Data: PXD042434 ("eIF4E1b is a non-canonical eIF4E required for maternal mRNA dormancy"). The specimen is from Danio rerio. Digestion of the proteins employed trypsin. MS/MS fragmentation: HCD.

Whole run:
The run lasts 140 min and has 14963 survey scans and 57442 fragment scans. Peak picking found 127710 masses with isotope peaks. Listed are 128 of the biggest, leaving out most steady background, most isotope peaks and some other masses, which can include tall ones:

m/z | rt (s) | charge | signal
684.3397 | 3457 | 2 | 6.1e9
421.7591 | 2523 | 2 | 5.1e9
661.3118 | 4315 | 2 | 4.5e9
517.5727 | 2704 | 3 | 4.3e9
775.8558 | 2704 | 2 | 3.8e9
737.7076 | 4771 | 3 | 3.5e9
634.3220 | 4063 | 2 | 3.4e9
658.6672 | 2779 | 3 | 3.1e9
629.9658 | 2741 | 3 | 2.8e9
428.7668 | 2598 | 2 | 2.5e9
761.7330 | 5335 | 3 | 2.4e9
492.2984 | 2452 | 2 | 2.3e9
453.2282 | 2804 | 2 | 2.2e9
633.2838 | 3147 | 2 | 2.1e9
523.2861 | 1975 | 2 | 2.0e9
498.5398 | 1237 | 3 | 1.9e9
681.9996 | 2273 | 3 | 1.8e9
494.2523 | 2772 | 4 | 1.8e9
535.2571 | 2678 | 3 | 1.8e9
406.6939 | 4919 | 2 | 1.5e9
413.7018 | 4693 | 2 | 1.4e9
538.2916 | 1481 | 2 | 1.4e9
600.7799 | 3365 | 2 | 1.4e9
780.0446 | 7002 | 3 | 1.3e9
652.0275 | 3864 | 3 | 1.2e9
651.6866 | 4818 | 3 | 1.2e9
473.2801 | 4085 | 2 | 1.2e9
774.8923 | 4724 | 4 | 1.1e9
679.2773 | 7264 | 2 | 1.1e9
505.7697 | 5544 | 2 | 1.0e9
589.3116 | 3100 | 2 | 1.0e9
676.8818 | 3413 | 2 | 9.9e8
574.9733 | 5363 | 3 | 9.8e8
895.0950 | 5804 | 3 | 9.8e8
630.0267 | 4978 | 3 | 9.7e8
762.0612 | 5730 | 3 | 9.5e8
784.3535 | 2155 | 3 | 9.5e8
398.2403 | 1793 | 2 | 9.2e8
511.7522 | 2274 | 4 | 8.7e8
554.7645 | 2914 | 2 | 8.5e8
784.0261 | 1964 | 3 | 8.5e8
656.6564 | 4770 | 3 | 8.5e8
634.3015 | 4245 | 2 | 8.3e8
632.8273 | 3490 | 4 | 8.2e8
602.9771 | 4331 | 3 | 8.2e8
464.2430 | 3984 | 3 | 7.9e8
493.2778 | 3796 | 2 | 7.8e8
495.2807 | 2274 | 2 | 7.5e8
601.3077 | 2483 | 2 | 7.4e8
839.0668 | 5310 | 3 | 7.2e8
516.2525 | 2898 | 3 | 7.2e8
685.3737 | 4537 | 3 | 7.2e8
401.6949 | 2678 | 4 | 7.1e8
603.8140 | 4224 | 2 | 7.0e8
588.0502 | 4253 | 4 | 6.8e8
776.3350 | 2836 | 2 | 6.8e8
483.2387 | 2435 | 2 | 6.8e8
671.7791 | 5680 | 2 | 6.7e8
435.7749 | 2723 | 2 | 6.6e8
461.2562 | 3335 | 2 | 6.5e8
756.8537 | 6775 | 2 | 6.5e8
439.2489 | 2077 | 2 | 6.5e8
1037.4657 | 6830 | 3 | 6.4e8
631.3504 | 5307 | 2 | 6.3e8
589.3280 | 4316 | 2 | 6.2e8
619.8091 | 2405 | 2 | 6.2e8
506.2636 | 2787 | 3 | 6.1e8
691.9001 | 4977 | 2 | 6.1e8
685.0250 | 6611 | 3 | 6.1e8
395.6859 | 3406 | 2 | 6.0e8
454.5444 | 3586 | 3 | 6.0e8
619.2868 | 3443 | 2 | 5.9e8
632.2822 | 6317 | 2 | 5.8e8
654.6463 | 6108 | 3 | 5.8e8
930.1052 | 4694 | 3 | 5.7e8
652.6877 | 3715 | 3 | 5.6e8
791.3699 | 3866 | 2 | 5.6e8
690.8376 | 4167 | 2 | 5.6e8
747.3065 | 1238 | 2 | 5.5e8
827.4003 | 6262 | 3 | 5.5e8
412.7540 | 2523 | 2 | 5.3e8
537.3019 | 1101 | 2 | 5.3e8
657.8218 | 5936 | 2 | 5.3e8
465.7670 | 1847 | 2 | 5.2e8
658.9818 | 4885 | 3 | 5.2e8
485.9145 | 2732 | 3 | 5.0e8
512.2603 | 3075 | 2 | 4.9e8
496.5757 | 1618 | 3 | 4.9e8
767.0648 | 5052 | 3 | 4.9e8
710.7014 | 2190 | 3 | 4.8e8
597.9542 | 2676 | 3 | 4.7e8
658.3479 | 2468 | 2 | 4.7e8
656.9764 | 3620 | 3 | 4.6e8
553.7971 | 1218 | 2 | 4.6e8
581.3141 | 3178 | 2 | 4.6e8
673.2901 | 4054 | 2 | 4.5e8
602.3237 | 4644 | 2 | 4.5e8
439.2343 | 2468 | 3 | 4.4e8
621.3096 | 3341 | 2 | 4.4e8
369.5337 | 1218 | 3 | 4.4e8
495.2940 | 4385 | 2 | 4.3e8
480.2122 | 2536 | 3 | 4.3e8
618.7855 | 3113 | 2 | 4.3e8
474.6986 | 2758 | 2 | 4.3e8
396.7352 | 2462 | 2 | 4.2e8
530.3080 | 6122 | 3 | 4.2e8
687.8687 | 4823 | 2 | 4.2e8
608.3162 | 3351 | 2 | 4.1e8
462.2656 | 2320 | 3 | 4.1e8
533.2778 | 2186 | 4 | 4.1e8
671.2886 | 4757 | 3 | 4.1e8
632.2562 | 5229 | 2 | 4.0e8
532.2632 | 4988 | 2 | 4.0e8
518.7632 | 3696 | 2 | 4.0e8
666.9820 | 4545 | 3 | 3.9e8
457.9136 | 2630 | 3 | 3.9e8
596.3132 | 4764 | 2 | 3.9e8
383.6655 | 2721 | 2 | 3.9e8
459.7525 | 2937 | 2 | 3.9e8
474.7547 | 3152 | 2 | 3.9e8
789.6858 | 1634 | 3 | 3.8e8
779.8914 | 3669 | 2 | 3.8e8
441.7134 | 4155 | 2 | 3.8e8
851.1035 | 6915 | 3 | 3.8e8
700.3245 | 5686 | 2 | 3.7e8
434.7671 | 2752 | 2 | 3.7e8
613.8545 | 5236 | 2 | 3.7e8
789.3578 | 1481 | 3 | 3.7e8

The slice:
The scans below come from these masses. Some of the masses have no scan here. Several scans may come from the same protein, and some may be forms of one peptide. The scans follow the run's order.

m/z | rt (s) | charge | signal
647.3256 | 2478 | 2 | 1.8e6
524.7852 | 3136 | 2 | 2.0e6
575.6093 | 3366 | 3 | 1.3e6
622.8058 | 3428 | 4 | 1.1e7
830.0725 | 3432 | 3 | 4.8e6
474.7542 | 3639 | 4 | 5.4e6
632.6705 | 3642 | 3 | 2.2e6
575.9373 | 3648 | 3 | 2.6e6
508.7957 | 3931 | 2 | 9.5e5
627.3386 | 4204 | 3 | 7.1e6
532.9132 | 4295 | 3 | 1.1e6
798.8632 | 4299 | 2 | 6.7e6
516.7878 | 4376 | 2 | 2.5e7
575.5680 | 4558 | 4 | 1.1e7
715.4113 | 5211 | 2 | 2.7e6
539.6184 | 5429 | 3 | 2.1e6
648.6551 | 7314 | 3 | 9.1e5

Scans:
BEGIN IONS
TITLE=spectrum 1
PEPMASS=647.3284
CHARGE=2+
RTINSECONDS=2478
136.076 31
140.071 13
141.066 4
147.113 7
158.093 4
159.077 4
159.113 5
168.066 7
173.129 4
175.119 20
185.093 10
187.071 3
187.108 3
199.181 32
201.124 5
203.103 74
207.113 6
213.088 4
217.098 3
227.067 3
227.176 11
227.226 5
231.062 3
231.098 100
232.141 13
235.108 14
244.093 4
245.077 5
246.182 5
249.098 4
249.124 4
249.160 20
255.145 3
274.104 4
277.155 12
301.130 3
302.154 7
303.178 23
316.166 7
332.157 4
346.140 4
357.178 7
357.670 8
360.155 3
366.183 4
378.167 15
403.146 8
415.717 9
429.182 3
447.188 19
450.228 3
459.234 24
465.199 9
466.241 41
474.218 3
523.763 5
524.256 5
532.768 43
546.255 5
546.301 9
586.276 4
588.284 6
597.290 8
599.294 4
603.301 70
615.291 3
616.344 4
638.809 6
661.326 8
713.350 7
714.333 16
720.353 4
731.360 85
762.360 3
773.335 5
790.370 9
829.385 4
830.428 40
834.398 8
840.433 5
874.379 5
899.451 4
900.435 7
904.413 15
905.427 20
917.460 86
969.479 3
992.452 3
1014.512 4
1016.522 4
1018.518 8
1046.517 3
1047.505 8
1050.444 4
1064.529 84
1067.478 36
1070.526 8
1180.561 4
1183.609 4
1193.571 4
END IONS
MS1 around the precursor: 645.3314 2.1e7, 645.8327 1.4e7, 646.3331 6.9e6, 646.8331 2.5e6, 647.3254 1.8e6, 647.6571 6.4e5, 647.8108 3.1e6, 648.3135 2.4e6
Interpretation: IIYNEDNGVTR (high)
Protein: Ribosomal protein L4 (rpl4, Q7ZW95)
Peak identities: {"y9": 1067.478, "a2": 199.181, "immonium Y": 136.076, "y1": 175.119, "y8": 904.413, "b2": 227.176, "y5": 546.301, "y7": 790.370, "y6": 661.326, "p-NH3^2": 638.809, "y1-NH3": 158.093, "y9-NH3": 1050.444, "y10": 1180.561}

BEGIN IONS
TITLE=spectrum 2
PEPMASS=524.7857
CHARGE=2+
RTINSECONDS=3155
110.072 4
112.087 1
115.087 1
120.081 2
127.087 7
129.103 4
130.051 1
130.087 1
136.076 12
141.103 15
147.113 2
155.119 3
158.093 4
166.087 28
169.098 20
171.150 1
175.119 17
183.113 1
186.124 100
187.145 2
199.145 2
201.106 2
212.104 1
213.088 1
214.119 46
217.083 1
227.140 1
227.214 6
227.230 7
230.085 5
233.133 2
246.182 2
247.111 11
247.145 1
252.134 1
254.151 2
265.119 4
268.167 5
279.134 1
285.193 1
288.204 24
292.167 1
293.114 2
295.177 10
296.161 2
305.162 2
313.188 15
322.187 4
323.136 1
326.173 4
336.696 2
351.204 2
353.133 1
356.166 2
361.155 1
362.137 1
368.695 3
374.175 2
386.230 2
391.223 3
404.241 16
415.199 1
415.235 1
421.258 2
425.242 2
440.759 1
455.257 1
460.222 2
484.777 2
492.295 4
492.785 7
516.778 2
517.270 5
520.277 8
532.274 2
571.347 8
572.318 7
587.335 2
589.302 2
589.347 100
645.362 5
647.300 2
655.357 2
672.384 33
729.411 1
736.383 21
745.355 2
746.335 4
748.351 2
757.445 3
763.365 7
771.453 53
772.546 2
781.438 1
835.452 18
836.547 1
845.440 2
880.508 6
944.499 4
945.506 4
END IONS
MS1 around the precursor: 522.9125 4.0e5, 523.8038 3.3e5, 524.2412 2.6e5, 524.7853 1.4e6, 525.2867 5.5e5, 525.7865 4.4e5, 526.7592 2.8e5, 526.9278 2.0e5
Interpretation: NVVM(ox)PAVFR (very high)
Protein: Ribosomal protein L4 (rpl4, Q7ZW95)
Peak identities: {"a2": 186.124, "y5": 589.347, "y7-CH4SO": 771.453, "b2": 214.119, "y6-CH4SO": 672.384, "y6": 736.383, "internal-PA": 169.098, "y7": 835.452, "y1": 175.119, "b3": 313.188, "internal-PA-CO": 141.103, "internal-VM(ox)": 247.111, "y5^2": 295.177, "p-CH4SO^2": 492.785, "y5-NH3": 572.318, "internal-PAV": 268.167, "y2": 322.187, "y1-NH3": 158.093, "y4": 492.295, "y6^2": 368.695, "y6-CH4SO^2": 336.696, "y3": 421.258, "b3-NH3": 296.161, "y2-NH3": 305.162, "internal-VV": 199.145, "immonium F": 120.081, "b4": 460.222, "internal-PAVF": 415.235, "internal-VM(ox)PA": 415.199, "a3": 285.193, "immonium R-NH3": 112.087, "internal-VV-CO": 171.150, "internal-VF": 247.145}

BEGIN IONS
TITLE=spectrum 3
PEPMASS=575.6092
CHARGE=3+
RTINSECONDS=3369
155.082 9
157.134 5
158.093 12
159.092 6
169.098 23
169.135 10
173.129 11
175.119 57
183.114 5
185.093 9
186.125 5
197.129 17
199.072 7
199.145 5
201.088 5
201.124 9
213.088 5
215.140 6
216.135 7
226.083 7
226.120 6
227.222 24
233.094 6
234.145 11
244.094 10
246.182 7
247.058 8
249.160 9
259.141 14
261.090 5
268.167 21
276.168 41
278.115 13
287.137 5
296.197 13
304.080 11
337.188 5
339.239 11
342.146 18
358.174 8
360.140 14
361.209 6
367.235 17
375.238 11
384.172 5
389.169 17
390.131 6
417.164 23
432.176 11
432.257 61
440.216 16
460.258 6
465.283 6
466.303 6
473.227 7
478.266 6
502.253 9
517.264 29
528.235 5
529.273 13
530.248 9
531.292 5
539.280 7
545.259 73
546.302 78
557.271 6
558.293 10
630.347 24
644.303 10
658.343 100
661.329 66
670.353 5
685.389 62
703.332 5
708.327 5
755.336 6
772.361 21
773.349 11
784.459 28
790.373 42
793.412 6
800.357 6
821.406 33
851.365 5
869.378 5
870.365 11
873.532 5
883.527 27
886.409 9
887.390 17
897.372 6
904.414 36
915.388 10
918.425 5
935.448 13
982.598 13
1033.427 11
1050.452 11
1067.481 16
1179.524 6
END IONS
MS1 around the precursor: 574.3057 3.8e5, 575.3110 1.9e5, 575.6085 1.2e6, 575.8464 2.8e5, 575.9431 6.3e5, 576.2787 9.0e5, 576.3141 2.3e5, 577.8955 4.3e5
Against scan 1, the neutral mass is about 431.16 Da heavier. Recurring here: that scan's y1, y5, y6, y7, y8 and y9. Moved by the same mass: that scan's b2 to 658.343 (b6 here).
Interpretation: KGPC[+45.9877]IIYNEDNGVTR (high)
Protein: Ribosomal protein L4 (rpl4, Q7ZW95)
Peak identities: {"b6": 658.343, "y5": 546.302, "b5": 545.259, "y6": 661.329, "y4": 432.257, "y1": 175.119, "y7": 790.373, "y2": 276.168, "y8": 904.414, "b7": 821.406, "a5": 517.264, "a6": 630.347, "internal-GPC[+45.9877]I": 417.164, "b2-NH3": 169.098, "y7-H2O": 772.361, "y8-NH3": 887.390, "y9": 1067.481, "y2-NH3": 259.141, "internal-PC[+45.9877]I": 360.140, "b8": 935.448, "y5-NH3": 529.273, "internal-YN": 278.115, "y1-NH3": 158.093, "internal-GPC[+45.9877]": 304.080, "y3": 375.238, "internal-VT-CO": 173.129, "y9-NH3": 1050.452, "y7-NH3": 773.349, "b4": 432.176, "y6-NH3": 644.303, "internal-NE": 244.094, "y8-H2O": 886.409, "internal-VT": 201.124, "internal-GP": 155.082, "internal-PC[+45.9877]": 247.058, "internal-PC[+45.9877]II": 473.227, "internal-NE-H2O": 226.083, "a7": 793.412, "b10": 1179.524, "b2": 186.125, "internal-VT-H2O": 183.114, "b8-NH3": 918.425, "b5-NH3": 528.235}

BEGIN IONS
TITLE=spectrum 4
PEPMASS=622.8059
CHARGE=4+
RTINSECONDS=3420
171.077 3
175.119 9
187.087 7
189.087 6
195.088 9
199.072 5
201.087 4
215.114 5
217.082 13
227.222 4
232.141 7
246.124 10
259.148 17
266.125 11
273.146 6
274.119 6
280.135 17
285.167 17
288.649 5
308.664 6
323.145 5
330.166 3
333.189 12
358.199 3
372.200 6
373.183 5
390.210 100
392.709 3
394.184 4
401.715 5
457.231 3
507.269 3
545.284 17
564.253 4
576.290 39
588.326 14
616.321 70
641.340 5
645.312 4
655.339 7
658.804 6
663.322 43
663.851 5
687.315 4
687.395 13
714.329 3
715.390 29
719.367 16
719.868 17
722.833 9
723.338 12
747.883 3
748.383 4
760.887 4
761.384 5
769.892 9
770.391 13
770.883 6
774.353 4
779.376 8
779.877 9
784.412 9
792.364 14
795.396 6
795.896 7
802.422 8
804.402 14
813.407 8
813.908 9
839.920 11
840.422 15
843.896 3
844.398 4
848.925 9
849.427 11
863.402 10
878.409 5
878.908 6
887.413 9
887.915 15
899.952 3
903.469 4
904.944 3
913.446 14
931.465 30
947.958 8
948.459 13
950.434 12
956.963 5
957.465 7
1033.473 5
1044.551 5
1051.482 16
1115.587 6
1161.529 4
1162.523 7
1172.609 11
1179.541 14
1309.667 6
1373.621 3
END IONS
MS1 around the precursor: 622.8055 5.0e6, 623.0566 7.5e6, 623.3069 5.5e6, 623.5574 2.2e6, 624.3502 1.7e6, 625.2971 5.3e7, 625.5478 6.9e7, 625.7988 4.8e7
Interpretation: RQPYAVSELAGHQTSAESWGTGR (very high)
Protein: Ribosomal protein L4 (rpl4, Q7ZW95)
Peak identities: {"y4": 390.210, "b5": 616.321, "y6": 663.322, "y5": 576.290, "b8": 931.465, "b6": 715.390, "b2": 285.167, "b13^2 13C": 719.868, "b4": 545.284, "y5-NH3^2": 280.135, "b13^2": 719.367, "y10": 1051.482, "b16-H2O^2 13C": 840.422, "y17^2 13C": 887.915, "y7": 792.364, "b15-H2O^2": 804.402, "b17^2": 913.446, "y11": 1179.541, "a5": 588.326, "b18-NH3^2": 948.459, "a6": 687.395, "internal-SE": 217.082, "b14^2 13C": 770.391, "y14^2 13C": 723.338, "y3": 333.189, "y9": 950.434, "b16^2 13C": 849.427, "b11": 1172.609, "b16-H2O^2": 839.920, "internal-HQ": 266.125, "internal-SW-CO": 246.124, "y8": 863.402, "y17^2": 887.413, "internal-GH": 195.088, "b14^2": 769.892, "y15^2 13C": 779.877, "b15^2 13C": 813.908, "b7-H2O": 784.412, "b16^2": 848.925, "y1": 175.119, "y14^2": 722.833, "b18-H2O^2": 947.958, "b15^2": 813.407, "b7": 802.422, "y15^2": 779.376, "b18^2 13C": 957.465, "b12^2": 655.339, "y2": 232.141, "y11-NH3": 1162.523, "y17-H2O^2 13C": 878.908, "internal-SW": 274.119, "b4^2": 273.146, "b12": 1309.667, "b5^2": 308.664, "y12^2": 658.804, "b10": 1115.587, "y4-H2O": 372.200, "internal-TS": 189.087, "internal-SE-H2O": 199.072, "y10-H2O": 1033.473, "b14-NH3^2": 761.384, "b18^2": 956.963, "y17-H2O^2": 878.409, "internal-GHQ": 323.145, "y4-NH3": 373.183, "b7^2": 401.715, "b9": 1044.551, "y2-NH3": 215.114, "y5^2": 288.649, "y11-H2O": 1161.529, "y13^2": 687.315, "internal-AGHQ": 394.184, "b14-H2O^2": 760.887, "a8": 903.469, "y6-H2O": 645.312, "y16^2 13C": 844.398, "internal-AE": 201.087, "y7-H2O": 774.353, "b6^2": 358.199, "internal-TS-H2O": 171.077, "b7-H2O^2": 392.709, "internal-SEL": 330.166, "y16^2": 843.896, "y13": 1373.621, "b8-H2O^2": 457.231}

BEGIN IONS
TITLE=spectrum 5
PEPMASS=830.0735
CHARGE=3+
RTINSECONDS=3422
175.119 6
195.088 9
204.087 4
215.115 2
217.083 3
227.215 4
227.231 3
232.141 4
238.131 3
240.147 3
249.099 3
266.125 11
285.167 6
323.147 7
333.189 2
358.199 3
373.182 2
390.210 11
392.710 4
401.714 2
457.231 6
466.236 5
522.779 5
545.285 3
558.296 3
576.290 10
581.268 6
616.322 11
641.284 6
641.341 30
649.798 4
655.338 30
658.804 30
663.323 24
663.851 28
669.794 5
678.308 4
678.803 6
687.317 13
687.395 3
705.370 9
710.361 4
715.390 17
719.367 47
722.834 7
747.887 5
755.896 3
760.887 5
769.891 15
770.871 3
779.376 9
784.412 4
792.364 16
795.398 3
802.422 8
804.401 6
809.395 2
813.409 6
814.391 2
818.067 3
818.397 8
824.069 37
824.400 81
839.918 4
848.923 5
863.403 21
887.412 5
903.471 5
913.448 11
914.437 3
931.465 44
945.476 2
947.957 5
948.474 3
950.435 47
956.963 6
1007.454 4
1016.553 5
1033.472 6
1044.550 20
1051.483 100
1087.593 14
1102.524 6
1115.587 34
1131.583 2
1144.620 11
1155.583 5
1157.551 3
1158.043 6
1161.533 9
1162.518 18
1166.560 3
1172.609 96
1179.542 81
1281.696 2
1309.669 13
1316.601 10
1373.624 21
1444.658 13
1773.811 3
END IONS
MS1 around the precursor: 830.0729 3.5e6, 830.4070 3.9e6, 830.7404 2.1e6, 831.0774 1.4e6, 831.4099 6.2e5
The same neutral mass as scan 4, in a different charge state and at about the same time. Recurring here: scan 4's y10, y11, y12^2, y13, y13^2, y14^2, y15^2 and y17^2.
Interpretation: RQPYAVSELAGHQTSAESWGTGR (very high)
Protein: Ribosomal protein L4 (rpl4, Q7ZW95)
Peak identities: {"y10": 1051.483, "b11": 1172.609, "p-NH3^3": 824.400, "y11": 1179.542, "y9": 950.435, "b13^2": 719.367, "b8": 931.465, "p-H2O^3": 824.069, "b10": 1115.587, "b12^2": 655.338, "y12^2": 658.804, "y6": 663.323, "y8": 863.403, "y13": 1373.624, "b9": 1044.550, "y11-NH3": 1162.518, "b6": 715.390, "y7": 792.364, "b14^2": 769.891, "a10": 1087.593, "y13^2": 687.317, "y14": 1444.658, "b12": 1309.669, "y4": 390.210, "internal-HQ": 266.125, "b17^2": 913.448, "b5": 616.322, "a11": 1144.620, "y12": 1316.601, "y5": 576.290, "internal-GH": 195.088, "y11-H2O": 1161.533, "y15^2": 779.376, "b7": 802.422, "internal-GHQ": 323.147, "y14^2": 722.834, "y22-NH3^2": 1158.043, "b15-H2O^2": 804.401, "b2": 285.167, "y11-H2O^2": 581.268, "y21^2": 1102.524, "y1": 175.119, "y10-H2O": 1033.472, "b8-H2O^2": 457.231, "b15^2": 813.409, "y13-NH3^2": 678.803, "b18^2": 956.963, "a8": 903.471, "b8^2": 466.236, "a9": 1016.553, "b14-H2O^2": 760.887, "b11-NH3": 1155.583, "b9^2": 522.779, "b18-H2O^2": 947.957, "y17^2": 887.412, "b16^2": 848.923, "b16-H2O^2": 839.918, "b7-H2O^2": 392.710, "y12-H2O^2": 649.798, "b13-H2O^2": 710.361, "b7-H2O": 784.412, "y13-H2O^2": 678.308, "y2": 232.141, "internal-SE": 217.083, "b6^2": 358.199, "y22^2": 1166.560, "b8-NH3": 914.437, "b4": 545.285, "a6": 687.395, "internal-HQ-CO": 238.131, "b22^2": 1157.551, "b10^2": 558.296, "y17": 1773.811, "y4-NH3": 373.182, "y3": 333.189, "y2-NH3": 215.115, "b7^2": 401.714}

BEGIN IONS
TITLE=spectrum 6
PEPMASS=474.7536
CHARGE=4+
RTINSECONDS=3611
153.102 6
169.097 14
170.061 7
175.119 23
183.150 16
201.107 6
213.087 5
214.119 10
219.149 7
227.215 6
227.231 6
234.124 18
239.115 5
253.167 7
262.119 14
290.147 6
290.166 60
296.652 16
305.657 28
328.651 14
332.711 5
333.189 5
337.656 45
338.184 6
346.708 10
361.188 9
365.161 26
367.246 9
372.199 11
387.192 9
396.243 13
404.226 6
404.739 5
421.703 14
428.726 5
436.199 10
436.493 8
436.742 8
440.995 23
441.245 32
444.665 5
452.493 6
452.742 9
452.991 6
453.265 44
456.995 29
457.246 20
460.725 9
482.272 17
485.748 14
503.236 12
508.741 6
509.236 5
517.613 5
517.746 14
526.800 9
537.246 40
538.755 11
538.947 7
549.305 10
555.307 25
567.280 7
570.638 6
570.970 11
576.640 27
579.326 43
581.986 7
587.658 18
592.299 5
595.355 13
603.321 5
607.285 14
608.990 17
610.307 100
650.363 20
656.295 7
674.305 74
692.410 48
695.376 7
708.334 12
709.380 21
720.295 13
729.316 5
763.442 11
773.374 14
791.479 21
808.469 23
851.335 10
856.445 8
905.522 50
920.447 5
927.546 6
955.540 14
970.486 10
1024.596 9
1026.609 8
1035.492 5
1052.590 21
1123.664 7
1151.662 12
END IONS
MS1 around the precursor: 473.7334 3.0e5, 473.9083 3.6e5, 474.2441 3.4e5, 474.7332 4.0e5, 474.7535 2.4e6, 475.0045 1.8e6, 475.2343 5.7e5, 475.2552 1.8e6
Interpretation: APIRPDIVNFVHTNM(ox)R (very high)
Protein: Ribosomal protein L4 (rpl4, Q7ZW95)
Peak identities: {"y5-CH4SO": 610.307, "y5": 674.305, "internal-PIRPDI": 692.410, "y5^2": 337.656, "internal-PIRPD": 579.326, "y4": 537.246, "y15^4": 456.995, "y5-CH4SO^2": 305.657, "y14^3": 576.640, "y1": 175.119, "y6-CH4SO": 709.380, "y15^4 13C": 457.246, "b6": 650.363, "y15^3": 608.990, "internal-IRPD": 482.272, "y8^2": 517.746, "y5-H2O^2": 328.651, "y6": 773.374, "y8-CH4SO^2": 485.748, "b2": 169.097, "b7": 763.442, "y3-CH4SO": 372.199, "y3": 436.199, "y8-CH4SO": 970.486, "internal-VNF": 361.188, "y7^2": 460.725, "y6^2": 387.192, "internal-PIR": 367.246, "y7-CH4SO": 856.445, "y13^3": 538.947, "y9^2": 567.280, "y5-H2O": 656.295, "internal-VHT": 338.184, "y8-H2O^2": 508.741, "y7-CH4SO^2": 428.726, "y8-NH3^2": 509.236, "y7": 920.447}

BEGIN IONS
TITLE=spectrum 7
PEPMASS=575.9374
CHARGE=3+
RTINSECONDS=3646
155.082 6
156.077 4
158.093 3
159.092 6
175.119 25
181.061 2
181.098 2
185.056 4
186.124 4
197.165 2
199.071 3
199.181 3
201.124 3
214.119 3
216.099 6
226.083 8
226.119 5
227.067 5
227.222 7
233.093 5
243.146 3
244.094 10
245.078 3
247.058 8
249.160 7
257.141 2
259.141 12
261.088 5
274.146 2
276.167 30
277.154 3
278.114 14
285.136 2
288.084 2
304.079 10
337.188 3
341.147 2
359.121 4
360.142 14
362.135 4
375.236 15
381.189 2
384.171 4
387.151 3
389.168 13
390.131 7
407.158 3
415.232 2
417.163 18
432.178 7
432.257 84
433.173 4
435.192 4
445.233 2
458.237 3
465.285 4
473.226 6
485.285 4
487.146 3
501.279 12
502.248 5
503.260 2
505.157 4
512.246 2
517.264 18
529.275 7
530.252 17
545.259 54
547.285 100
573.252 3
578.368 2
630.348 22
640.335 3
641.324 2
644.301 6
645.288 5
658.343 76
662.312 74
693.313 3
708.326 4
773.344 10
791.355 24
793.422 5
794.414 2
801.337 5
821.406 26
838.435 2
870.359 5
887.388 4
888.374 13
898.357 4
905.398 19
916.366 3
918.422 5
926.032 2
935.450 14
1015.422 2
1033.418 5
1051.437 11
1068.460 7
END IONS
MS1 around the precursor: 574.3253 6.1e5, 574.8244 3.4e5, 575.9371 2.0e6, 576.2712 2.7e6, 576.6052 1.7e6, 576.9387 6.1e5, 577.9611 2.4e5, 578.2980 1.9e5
Relative to scan 3, this peptide measures about 0.98 Da heavier. The peaks in common include scan 3's b5, b6, b7, b8, y1, y2, y3 and y4. Shifted by that mass: scan 3's y5 to 547.285, y6 to 662.312, y7 to 791.355, y8 to 905.398, y9 to 1068.460.
Interpretation: KGPC[+45.9877]IIYNEDN[+0.9840]GVTR (high)
Protein: Ribosomal protein L4 (rpl4, Q7ZW95)
Peak identities: {"y5": 547.285, "y4": 432.257, "b6": 658.343, "y6": 662.312, "b5": 545.259, "y2": 276.167, "b7": 821.406, "y1": 175.119, "y7": 791.355, "a6": 630.348, "y8": 905.398, "internal-GPC[+45.9877]I": 417.163, "a5": 517.264, "y5-NH3": 530.252, "y3": 375.236, "b8": 935.450, "internal-YN": 278.114, "internal-PC[+45.9877]I": 360.142, "y8-NH3": 888.374, "y2-NH3": 259.141, "y9-NH3": 1051.437, "y7-H2O": 773.344, "internal-GPC[+45.9877]": 304.079, "internal-NE": 244.094, "internal-PC[+45.9877]": 247.058, "internal-NE-H2O": 226.083, "b4": 432.178, "y9": 1068.460, "y5-H2O": 529.275, "internal-IY-CO": 249.160, "internal-PC[+45.9877]II": 473.226, "internal-GP": 155.082, "y6-H2O": 644.301, "internal-NE-CO": 216.099, "b8-NH3": 918.422, "internal-ED-H2O": 227.067, "y6-NH3": 645.288, "internal-NED": 359.121, "y8-H2O": 887.388, "b2": 186.124, "y1-NH3": 158.093, "internal-VT": 201.124, "b6-H2O": 640.335, "internal-DN[+0.9840]GV": 387.151, "internal-IY": 277.154, "internal-ED": 245.078, "internal-YNE": 407.158, "y4-NH3": 415.232, "y5^2": 274.146, "internal-DN[+0.9840]G": 288.084}

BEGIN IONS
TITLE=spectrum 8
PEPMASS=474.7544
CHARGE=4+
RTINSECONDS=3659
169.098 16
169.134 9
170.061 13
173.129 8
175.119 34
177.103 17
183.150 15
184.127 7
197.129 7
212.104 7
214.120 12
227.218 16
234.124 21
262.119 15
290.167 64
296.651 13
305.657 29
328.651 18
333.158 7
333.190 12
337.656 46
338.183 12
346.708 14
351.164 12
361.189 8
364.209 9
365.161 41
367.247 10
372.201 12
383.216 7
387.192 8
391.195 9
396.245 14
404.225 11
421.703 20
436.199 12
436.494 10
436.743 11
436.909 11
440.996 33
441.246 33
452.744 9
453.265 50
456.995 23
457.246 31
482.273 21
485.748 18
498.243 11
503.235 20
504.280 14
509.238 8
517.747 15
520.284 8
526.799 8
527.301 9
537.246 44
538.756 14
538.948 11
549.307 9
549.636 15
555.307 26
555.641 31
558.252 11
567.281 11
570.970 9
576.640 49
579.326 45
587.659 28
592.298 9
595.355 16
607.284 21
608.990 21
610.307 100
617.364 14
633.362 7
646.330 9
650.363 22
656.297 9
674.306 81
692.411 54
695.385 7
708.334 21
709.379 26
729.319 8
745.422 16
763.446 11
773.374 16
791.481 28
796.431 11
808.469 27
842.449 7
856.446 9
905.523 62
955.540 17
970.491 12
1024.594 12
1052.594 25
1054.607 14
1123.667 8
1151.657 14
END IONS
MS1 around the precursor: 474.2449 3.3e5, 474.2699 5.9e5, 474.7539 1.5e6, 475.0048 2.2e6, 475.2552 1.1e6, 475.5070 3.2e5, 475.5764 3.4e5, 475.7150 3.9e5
The same precursor as scan 6. Recurring here: scan 6's y6, y6^2, y8^2, y9^2, y13^3, y14^3, y15^3 and y15^4.
Interpretation: APIRPDIVNFVHTNM(ox)R (very high)
Protein: Ribosomal protein L4 (rpl4, Q7ZW95)
Peak identities: {"y5-CH4SO": 610.307, "y5": 674.306, "internal-PIRPDI": 692.411, "y14^3": 576.640, "y5^2": 337.656, "internal-PIRPD": 579.326, "y4": 537.246, "y1": 175.119, "y15^4 13C": 457.246, "y5-CH4SO^2": 305.657, "y6-CH4SO": 709.379, "y15^4": 456.995, "b6": 650.363, "y15^3": 608.990, "internal-IRPD": 482.273, "y8-CH4SO^2": 485.748, "y5-H2O^2": 328.651, "y6": 773.374, "b2": 169.098, "y8^2": 517.747, "y3": 436.199, "y8-CH4SO": 970.491, "y3-CH4SO": 372.201, "internal-VHT": 338.183, "b7": 763.446, "internal-NFVH": 498.243, "y13^3": 538.948, "y9^2": 567.281, "internal-PIR": 367.247, "y7-CH4SO": 856.446, "y5-H2O": 656.297, "y6^2": 387.192, "y8-NH3^2": 509.238, "internal-VNF": 361.189}

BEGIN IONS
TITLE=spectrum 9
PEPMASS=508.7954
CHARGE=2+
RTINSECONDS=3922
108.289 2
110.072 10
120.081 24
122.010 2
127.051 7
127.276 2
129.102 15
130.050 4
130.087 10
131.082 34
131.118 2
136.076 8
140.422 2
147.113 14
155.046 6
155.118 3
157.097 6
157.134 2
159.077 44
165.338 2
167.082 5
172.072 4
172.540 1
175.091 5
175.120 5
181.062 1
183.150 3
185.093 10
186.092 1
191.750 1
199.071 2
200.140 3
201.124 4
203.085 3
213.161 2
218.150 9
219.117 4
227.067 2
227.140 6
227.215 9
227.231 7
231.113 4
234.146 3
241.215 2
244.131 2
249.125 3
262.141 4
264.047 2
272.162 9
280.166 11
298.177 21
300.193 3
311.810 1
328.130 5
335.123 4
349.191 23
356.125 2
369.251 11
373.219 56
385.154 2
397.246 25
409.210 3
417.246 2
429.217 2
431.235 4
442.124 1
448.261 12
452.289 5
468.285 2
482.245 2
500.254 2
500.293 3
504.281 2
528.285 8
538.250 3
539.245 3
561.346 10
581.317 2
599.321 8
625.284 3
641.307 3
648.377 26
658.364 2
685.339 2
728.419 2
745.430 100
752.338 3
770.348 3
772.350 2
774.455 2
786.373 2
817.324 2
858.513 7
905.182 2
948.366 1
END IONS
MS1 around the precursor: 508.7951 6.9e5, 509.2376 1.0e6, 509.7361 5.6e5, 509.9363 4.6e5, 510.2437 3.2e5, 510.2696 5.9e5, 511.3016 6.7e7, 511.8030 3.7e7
Interpretation: SALPSLVMAK (very high)
Protein: Ribosomal protein L4 (rpl4, Q7ZW95)
Peak identities: {"y7": 745.430, "y7^2": 373.219, "b2": 159.077, "a2": 131.082, "y6": 648.377, "internal-PSLV": 397.246, "y3": 349.191, "internal-LPS": 298.177, "y1-H2O": 129.102, "y1": 147.113, "y4": 448.261, "internal-LPS-H2O": 280.166, "y5": 561.346, "y1-NH3": 130.087, "internal-PS": 185.093, "y2": 218.150, "b3": 272.162, "internal-PSLVM": 528.285, "internal-PSLVMA": 599.321, "y8": 858.513, "internal-PS-CO": 157.097, "internal-MA-CO": 175.091, "internal-PS-H2O": 167.082, "y4-NH3": 431.235, "y2-NH3": 201.124, "internal-SLV": 300.193, "internal-MA": 203.085, "y2-H2O": 200.140, "internal-LV": 213.161}

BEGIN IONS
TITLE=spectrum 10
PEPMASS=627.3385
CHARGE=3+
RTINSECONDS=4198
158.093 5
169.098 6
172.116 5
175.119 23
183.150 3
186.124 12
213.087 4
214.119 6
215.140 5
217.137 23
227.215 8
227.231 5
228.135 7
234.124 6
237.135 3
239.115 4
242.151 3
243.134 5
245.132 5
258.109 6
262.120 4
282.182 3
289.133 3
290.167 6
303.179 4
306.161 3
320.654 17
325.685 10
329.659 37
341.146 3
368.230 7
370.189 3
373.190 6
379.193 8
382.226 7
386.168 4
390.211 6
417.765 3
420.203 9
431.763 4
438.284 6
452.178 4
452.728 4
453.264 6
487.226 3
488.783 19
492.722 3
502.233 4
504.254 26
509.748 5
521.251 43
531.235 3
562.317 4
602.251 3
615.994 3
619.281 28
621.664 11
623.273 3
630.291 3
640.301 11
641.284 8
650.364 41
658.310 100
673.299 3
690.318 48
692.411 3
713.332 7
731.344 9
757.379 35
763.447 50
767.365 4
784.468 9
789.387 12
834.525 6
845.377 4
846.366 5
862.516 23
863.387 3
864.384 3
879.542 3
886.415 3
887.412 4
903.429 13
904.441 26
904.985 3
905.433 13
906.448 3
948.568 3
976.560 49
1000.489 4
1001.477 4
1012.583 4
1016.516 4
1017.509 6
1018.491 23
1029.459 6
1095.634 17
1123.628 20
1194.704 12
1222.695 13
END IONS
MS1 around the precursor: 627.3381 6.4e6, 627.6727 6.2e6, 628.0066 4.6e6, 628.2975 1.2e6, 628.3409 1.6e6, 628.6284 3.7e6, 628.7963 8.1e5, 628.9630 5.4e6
Compared with scan 6, this peptide measures about 15.99 Da lighter. Shared peaks include scan 6's b2, b6, b7 and y1. Shifted by that mass, divided by the ion's charge: scan 6's y3 to 420.203, y4 to 521.251, y5 to 658.310, y5^2 to 329.659, y6 to 757.379.
Interpretation: APIRPDIVNFVHTNMR (very high)
Protein: Ribosomal protein L4 (rpl4, Q7ZW95)
Peak identities: {"y5": 658.310, "b7": 763.447, "b9": 976.560, "y4": 521.251, "b6": 650.364, "y5^2": 329.659, "y6": 757.379, "y7": 904.441, "y8": 1018.491, "y1": 175.119, "b8": 862.516, "b10": 1123.628, "b9^2": 488.783, "a10": 1095.634, "y5-H2O^2": 320.654, "b11": 1222.695, "a11": 1194.704, "internal-VN-CO": 186.124, "p-NH3^3": 621.664, "y5-H2O": 640.301, "b6^2": 325.685, "y3": 420.203, "y6^2": 379.193, "y5-NH3": 641.284, "b7^2": 382.226, "internal-VN": 214.119, "b2": 169.098, "b4": 438.284, "internal-NF-CO": 234.124, "a8": 834.525, "y1-NH3": 158.093, "y8^2": 509.748, "b10^2": 562.317, "internal-NF": 262.120, "y8-H2O": 1000.489, "b8^2": 431.763, "y7^2": 452.728, "internal-HT": 239.115, "internal-PD": 213.087, "y15^2": 904.985, "internal-VH": 237.135, "internal-PIRPDI": 692.411, "b3": 282.182, "y2": 306.161, "y2-NH3": 289.133, "a9": 948.568, "y6-H2O^2": 370.189}

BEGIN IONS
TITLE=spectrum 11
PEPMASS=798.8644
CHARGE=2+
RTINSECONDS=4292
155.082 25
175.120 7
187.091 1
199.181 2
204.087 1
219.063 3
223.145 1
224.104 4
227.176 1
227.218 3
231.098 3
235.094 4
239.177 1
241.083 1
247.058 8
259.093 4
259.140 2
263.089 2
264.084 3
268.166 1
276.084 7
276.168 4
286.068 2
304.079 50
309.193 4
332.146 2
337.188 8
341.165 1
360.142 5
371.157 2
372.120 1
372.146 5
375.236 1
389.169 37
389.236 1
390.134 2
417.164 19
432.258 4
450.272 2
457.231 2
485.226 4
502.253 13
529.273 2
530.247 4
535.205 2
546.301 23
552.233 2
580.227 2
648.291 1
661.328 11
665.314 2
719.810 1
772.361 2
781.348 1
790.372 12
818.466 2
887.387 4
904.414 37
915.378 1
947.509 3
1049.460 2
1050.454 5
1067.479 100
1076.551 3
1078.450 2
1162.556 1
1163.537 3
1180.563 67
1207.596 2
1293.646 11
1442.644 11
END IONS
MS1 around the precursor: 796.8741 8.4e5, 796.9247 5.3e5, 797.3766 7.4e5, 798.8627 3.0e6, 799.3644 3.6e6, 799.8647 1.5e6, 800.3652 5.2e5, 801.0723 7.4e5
Relative to scan 3, this peptide measures about 128.09 Da lighter. Recurring here: that scan's y2, y3, y4, y5, y6, y7, y8 and y9. Moved by the same mass: scan 3's b4 to 304.079 (b3 here), b5 to 417.164 (b4 here), b6 to 530.247 (b5 here).
Interpretation: GPC[+45.9877]IIYNEDNGVTR (high)
Protein: Ribosomal protein L4 (rpl4, Q7ZW95)
Peak identities: {"y9": 1067.479, "y10": 1180.563, "b3": 304.079, "y8": 904.414, "a4": 389.169, "b2": 155.082, "y5": 546.301, "b4": 417.164, "a5": 502.253, "y7": 790.372, "y11": 1293.646, "y12": 1442.644, "y6": 661.328, "internal-PC[+45.9877]": 247.058, "y1": 175.120, "a3": 276.084, "internal-PC[+45.9877]I": 360.142, "y9-NH3": 1050.454, "internal-C[+45.9877]I-CO": 235.094, "y8-NH3": 887.387, "b5": 530.247, "y2": 276.168, "y4": 432.258, "internal-PC[+45.9877]-CO": 219.063, "y10-NH3": 1163.537, "internal-C[+45.9877]I": 263.089, "y9-H2O": 1049.460, "internal-II-CO": 199.181, "y5-NH3": 529.273, "y2-NH3": 259.140, "y7-H2O": 772.361, "b3-H2O": 286.068, "y10-H2O": 1162.556, "internal-II": 227.176, "y3": 375.236}

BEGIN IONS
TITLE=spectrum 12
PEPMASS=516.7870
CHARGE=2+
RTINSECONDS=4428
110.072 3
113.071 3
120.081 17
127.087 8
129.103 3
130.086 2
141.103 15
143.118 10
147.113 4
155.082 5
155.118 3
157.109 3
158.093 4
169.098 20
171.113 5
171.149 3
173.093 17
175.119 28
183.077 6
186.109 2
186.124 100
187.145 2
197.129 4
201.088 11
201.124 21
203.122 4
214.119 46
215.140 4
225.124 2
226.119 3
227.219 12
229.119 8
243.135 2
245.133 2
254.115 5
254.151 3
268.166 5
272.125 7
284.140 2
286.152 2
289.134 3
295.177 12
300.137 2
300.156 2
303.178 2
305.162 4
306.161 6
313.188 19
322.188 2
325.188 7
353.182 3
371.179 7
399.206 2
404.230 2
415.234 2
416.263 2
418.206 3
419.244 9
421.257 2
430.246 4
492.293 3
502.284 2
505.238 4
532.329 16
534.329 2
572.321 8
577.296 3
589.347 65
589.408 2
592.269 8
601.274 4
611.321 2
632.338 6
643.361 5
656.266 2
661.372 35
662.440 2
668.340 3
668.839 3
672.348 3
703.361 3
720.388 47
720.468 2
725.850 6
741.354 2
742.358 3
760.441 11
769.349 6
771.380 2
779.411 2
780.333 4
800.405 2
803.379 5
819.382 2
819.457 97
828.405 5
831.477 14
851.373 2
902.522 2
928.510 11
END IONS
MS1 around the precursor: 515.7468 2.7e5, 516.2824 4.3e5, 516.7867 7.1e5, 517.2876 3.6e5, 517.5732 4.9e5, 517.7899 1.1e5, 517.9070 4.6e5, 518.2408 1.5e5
Compared with scan 2, this peptide measures about 16.00 Da lighter. Recurring here: that scan's b2, b3, y1, y2, y3, y4, y5 and y5^2. Moved by the same mass: scan 2's y6 to 720.388, y7 to 819.457.
Interpretation: NVVMPAVFR (very high)
Protein: Ribosomal protein L4 (rpl4, Q7ZW95)
Peak identities: {"a2": 186.124, "y7": 819.457, "y5": 589.347, "y6": 720.388, "b2": 214.119, "y1": 175.119, "internal-PA": 169.098, "b3": 313.188, "immonium F": 120.081, "internal-PA-CO": 141.103, "y5^2": 295.177, "internal-AV-CO": 143.118, "y5-NH3": 572.321, "internal-PAV": 268.166, "internal-AV": 171.113, "y2-NH3": 305.162, "y1-NH3": 158.093, "y4": 492.293, "y6-NH3": 703.361, "y1-H2O": 157.109, "y2": 322.188, "internal-MPA": 300.137, "y3": 421.257, "internal-VMPA": 399.206, "y3-NH3": 404.230, "internal-PAVF": 415.234}

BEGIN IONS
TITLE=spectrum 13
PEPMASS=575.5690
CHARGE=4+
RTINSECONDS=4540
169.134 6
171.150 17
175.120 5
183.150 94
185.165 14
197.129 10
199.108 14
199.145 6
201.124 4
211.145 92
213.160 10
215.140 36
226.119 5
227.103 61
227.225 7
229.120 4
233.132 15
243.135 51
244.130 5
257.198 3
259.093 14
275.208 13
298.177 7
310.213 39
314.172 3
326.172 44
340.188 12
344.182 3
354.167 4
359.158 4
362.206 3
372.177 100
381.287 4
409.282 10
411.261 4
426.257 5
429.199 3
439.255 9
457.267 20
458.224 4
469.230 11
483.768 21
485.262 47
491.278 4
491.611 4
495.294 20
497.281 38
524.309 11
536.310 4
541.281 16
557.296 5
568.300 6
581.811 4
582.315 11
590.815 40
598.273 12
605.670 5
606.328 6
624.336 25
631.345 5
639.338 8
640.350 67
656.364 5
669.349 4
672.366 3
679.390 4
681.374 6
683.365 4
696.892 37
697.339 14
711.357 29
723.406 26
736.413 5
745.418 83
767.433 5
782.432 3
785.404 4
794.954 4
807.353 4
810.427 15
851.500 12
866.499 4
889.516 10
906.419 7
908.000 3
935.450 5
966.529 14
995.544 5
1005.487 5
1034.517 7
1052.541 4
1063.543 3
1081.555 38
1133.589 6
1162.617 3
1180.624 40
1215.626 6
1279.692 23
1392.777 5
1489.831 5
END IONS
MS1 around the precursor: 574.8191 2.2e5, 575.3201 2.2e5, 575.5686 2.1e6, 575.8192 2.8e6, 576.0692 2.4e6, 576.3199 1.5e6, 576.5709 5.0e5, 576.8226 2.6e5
Interpretation: IEEIPEVPLVVDDKVEGYKK (very high)
Protein: Ribosomal protein L4 (rpl4, Q7ZW95)
Peak identities: {"b3": 372.177, "internal-IP-CO": 183.150, "internal-IP": 211.145, "y13^2": 745.418, "y11^2": 640.350, "internal-PE": 227.103, "b2": 243.135, "b4": 485.262, "internal-PEV": 326.172, "y10^2": 590.815, "y10": 1180.624, "internal-VPL": 310.213, "y13^3": 497.281, "y9": 1081.555, "y12^2": 696.892, "a2": 215.140, "b6": 711.357, "y6": 723.406, "y5": 624.336, "y11": 1279.692, "y8^2": 483.768, "a4": 457.267, "y4": 495.294, "internal-VV-CO": 171.150, "y9^2": 541.281, "b7": 810.427, "internal-LV-CO": 185.165, "internal-PE-CO": 199.108, "internal-EE": 259.093, "y8": 966.529, "y2": 275.208, "internal-EIP": 340.188, "y7": 851.500, "b5": 582.315, "internal-PLVVD": 524.309, "internal-EEIP": 469.230, "internal-LV": 213.160, "internal-VP": 197.129, "internal-VPLV": 409.282, "internal-IPEV": 439.255, "internal-PLVVDD": 639.338, "internal-VV": 199.145, "internal-VP-CO": 169.134, "y5-H2O": 606.328, "y13": 1489.831, "internal-DK": 244.130, "y13-H2O^2": 736.413, "y12": 1392.777, "y16^3": 605.670, "y11-H2O^2": 631.345, "y7^2": 426.257, "y10-H2O^2": 581.811, "internal-EV-CO": 201.124, "b3-H2O": 354.167, "internal-VDDK": 458.224, "internal-DDK": 359.158, "a6": 683.365, "internal-EV": 229.120, "y14^2": 794.954, "internal-PEVPL": 536.310, "y2-H2O": 257.198, "internal-VVDD": 429.199, "y16^2": 908.000, "y9-H2O": 1063.543, "y6^2": 362.206, "y10-H2O": 1162.617, "a3": 344.182, "a7": 782.432, "internal-VVD": 314.172}

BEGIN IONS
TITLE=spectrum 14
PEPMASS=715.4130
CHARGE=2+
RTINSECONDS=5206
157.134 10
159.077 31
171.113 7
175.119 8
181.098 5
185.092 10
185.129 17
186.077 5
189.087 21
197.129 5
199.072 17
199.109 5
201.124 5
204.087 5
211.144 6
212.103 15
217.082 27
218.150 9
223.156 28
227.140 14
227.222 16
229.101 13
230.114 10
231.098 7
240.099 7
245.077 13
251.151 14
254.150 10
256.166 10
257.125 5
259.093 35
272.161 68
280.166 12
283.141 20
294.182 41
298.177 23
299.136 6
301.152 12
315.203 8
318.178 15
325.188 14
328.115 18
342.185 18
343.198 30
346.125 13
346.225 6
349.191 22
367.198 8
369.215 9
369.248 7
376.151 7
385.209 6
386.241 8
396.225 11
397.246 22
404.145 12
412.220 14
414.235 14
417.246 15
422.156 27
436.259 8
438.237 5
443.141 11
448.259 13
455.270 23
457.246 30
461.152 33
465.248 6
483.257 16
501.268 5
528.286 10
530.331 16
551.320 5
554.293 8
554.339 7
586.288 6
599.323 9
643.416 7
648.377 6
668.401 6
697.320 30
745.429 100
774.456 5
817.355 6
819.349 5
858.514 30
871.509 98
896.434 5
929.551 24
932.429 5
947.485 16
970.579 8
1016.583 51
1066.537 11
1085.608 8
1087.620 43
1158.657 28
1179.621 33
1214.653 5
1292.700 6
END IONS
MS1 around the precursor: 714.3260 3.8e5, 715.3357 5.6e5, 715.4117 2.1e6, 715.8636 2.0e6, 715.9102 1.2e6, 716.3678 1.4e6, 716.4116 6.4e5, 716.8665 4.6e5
Against scan 9, the neutral mass is about 413.24 Da heavier. The peaks in common include that scan's b2, b3, y2, y3, y4, y6, y7 and y8.
Interpretation: SALAASALPSLVMAK (high)
Protein: Ribosomal protein L4 (rpl4, Q7ZW95)
Peak identities: {"y7": 745.429, "b3": 272.161, "y10": 1016.583, "y11": 1087.620, "b2": 159.077, "y8": 858.514, "b4": 343.198, "y12": 1158.657, "y9": 929.551, "internal-LPS": 298.177, "y3": 349.191, "internal-PSLV": 397.246, "b6-H2O": 483.257, "internal-AAS-H2O": 212.103, "b4-H2O": 325.188, "b5": 414.235, "y4": 448.259, "internal-AASA": 301.152, "internal-LPS-H2O": 280.166, "b5-H2O": 396.225, "internal-AAS": 230.114, "internal-ALA": 256.166, "internal-PSLVM": 528.286, "b3-H2O": 254.150, "y2": 218.150, "internal-PSLVMA": 599.323, "internal-SALP": 369.215, "a4": 315.203, "b7-H2O": 554.293, "a5": 386.241, "y6": 648.377, "b6": 501.268, "y2-NH3": 201.124}

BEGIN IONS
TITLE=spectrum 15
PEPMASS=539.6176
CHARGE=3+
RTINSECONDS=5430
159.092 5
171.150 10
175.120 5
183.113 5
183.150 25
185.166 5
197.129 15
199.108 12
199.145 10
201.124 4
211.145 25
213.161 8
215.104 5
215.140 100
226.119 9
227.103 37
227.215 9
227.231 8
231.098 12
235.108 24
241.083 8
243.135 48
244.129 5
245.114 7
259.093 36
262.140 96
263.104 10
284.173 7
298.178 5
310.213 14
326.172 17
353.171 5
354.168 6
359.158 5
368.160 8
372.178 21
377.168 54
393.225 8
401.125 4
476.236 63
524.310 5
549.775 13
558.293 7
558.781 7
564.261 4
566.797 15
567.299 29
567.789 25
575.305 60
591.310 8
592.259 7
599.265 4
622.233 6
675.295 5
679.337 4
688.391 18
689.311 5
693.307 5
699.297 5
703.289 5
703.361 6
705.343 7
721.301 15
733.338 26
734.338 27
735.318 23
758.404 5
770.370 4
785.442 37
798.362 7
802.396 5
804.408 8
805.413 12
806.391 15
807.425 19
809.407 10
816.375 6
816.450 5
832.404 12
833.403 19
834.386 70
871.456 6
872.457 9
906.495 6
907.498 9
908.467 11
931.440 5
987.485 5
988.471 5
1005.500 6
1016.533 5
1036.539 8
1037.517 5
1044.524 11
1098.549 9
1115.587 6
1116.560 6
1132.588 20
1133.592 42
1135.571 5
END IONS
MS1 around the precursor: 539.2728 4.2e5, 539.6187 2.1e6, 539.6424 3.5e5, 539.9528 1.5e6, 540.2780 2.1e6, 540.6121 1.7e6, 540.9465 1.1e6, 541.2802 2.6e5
Compared with scan 13, the neutral mass is about 682.42 Da lighter. Shared peaks include that scan's b2 and b3. Shifted by that mass, divided by the ion's charge: scan 13's y16^2 to 566.797 (y10^2 here).
Interpretation: IEEIPEVPLVVDDK, carrying a sodium ion in place of a proton (+21.982 Da) at an undetermined site (high)
Protein: Ribosomal protein L4 (rpl4, Q7ZW95)
Peak identities: {"a2": 215.140, "y2": 262.140, "y4": 476.236, "y5": 575.305, "y3": 377.168, "b2": 243.135, "y7": 785.442, "internal-EE": 259.093, "b6": 733.338, "internal-IP-CO": 183.150, "internal-IP": 211.145, "b3": 372.178, "y10": 1132.588, "y6": 688.391, "y10^2": 566.797, "internal-VP": 197.129, "internal-VPL": 310.213, "b7": 832.404, "internal-EE-CO": 231.098, "internal-VV": 199.145, "internal-VV-CO": 171.150, "internal-EE-H2O": 241.083, "a7": 804.408, "y7^2": 393.225, "internal-LV": 213.161, "y2-NH3": 245.114, "a6": 705.343, "internal-PE(na)VPL": 558.293, "b3-H2O": 354.168, "internal-VD": 215.104, "internal-LV-CO": 185.166, "internal-PLVVD": 524.310, "y2-H2O": 244.129, "y3-H2O": 359.158}

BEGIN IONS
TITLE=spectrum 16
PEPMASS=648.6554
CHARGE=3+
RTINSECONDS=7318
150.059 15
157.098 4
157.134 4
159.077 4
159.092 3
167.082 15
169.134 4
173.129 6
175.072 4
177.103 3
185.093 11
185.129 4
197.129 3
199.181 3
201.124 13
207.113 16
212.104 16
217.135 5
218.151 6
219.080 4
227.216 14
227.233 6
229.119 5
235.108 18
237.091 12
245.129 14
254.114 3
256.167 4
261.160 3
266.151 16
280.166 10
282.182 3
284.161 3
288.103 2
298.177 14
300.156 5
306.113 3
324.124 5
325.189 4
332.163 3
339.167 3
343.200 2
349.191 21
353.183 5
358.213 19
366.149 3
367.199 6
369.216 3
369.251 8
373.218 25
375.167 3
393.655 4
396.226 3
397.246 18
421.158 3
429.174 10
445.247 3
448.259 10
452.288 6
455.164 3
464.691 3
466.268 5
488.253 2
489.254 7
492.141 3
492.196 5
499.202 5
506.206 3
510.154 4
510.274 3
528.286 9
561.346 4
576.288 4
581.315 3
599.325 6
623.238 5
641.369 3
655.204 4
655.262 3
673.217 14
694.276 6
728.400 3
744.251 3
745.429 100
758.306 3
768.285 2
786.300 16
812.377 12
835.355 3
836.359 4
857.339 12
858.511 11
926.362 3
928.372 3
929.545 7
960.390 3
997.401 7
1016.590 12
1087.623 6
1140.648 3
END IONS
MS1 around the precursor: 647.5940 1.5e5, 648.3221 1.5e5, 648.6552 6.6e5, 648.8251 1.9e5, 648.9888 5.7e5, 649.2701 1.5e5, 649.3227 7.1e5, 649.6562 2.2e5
Compared with scan 14, the neutral mass is about 514.13 Da heavier. The peaks in common include scan 14's y2, y3, y4, y7, y8, y9, y10 and y11. Moved by the same mass: that scan's b2 to 673.217 (b6 here), b3 to 786.300 (b7 here), b4 to 857.339 (b8 here), b5 to 928.372 (b9 here).
Interpretation: YAMC[+45.9877]SALAASALPSLVMAK (high)
Protein: Ribosomal protein L4 (rpl4, Q7ZW95)
Peak identities: {"y7": 745.429, "y7^2": 373.218, "y3": 349.191, "b2": 235.108, "internal-PSLV": 397.246, "b7": 786.300, "a2": 207.113, "internal-PS-H2O": 167.082, "b6": 673.217, "internal-LPS": 298.177, "y2-NH3": 201.124, "b8": 857.339, "y10": 1016.590, "internal-PS": 185.093, "y8": 858.511, "internal-LPS-H2O": 280.166, "y4": 448.259, "internal-PSLVM": 528.286, "b10-H2O": 997.401, "y9": 929.545, "internal-PSLVMA": 599.325, "y11": 1087.623, "y2": 218.151, "internal-AL": 185.129, "internal-AL-CO": 157.134, "internal-ALA": 256.167, "b6-H2O": 655.204, "internal-SA": 159.077, "y5": 561.346, "internal-PS-CO": 157.098, "b3": 366.149, "b9": 928.372, "y7-NH3": 728.400, "internal-C[+45.9877]SAL": 421.158, "internal-ALP": 282.182, "y3-NH3": 332.163, "y12-H2O": 1140.648, "a7": 758.306, "internal-SALP": 369.216, "b7-H2O": 768.285, "internal-SALA": 343.200}

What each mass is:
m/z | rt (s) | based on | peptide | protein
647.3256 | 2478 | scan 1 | IIYNEDNGVTR | rpl4
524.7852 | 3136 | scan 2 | NVVM(ox)PAVFR | rpl4
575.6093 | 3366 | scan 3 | KGPC[+45.9877]IIYNEDNGVTR | rpl4
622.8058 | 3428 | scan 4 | RQPYAVSELAGHQTSAESWGTGR | rpl4
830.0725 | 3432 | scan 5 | RQPYAVSELAGHQTSAESWGTGR | rpl4
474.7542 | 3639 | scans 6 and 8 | APIRPDIVNFVHTNM(ox)R | rpl4
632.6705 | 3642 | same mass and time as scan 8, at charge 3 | APIRPDIVNFVHTNM(ox)R | rpl4
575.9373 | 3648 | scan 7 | KGPC[+45.9877]IIYNEDN[+0.9840]GVTR | rpl4
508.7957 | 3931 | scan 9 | SALPSLVMAK | rpl4
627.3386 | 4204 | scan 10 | APIRPDIVNFVHTNMR | rpl4
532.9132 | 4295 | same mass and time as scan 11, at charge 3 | GPC[+45.9877]IIYNEDNGVTR | rpl4
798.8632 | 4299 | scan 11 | GPC[+45.9877]IIYNEDNGVTR | rpl4
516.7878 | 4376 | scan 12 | NVVMPAVFR | rpl4
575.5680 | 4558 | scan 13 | IEEIPEVPLVVDDKVEGYKK | rpl4
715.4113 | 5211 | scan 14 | SALAASALPSLVMAK | rpl4
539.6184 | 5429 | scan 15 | IEEIPEVPLVVDDK and a sodium ion in place of a proton (+21.982 Da), position not fixed by the fragments | rpl4
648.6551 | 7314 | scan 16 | YAMC[+45.9877]SALAASALPSLVMAK | rpl4

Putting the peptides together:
- Scans 1, 2, 3, 4, 5, 6, 7, 8, 9, 10, 11, 12, 13, 14, 15 and 16: 11 peptides of Ribosomal protein L4 (rpl4, Q7ZW95). These scans cover residues 21-45, 49-71, 122-140, 144-163 and 205-219 of its 375 residues.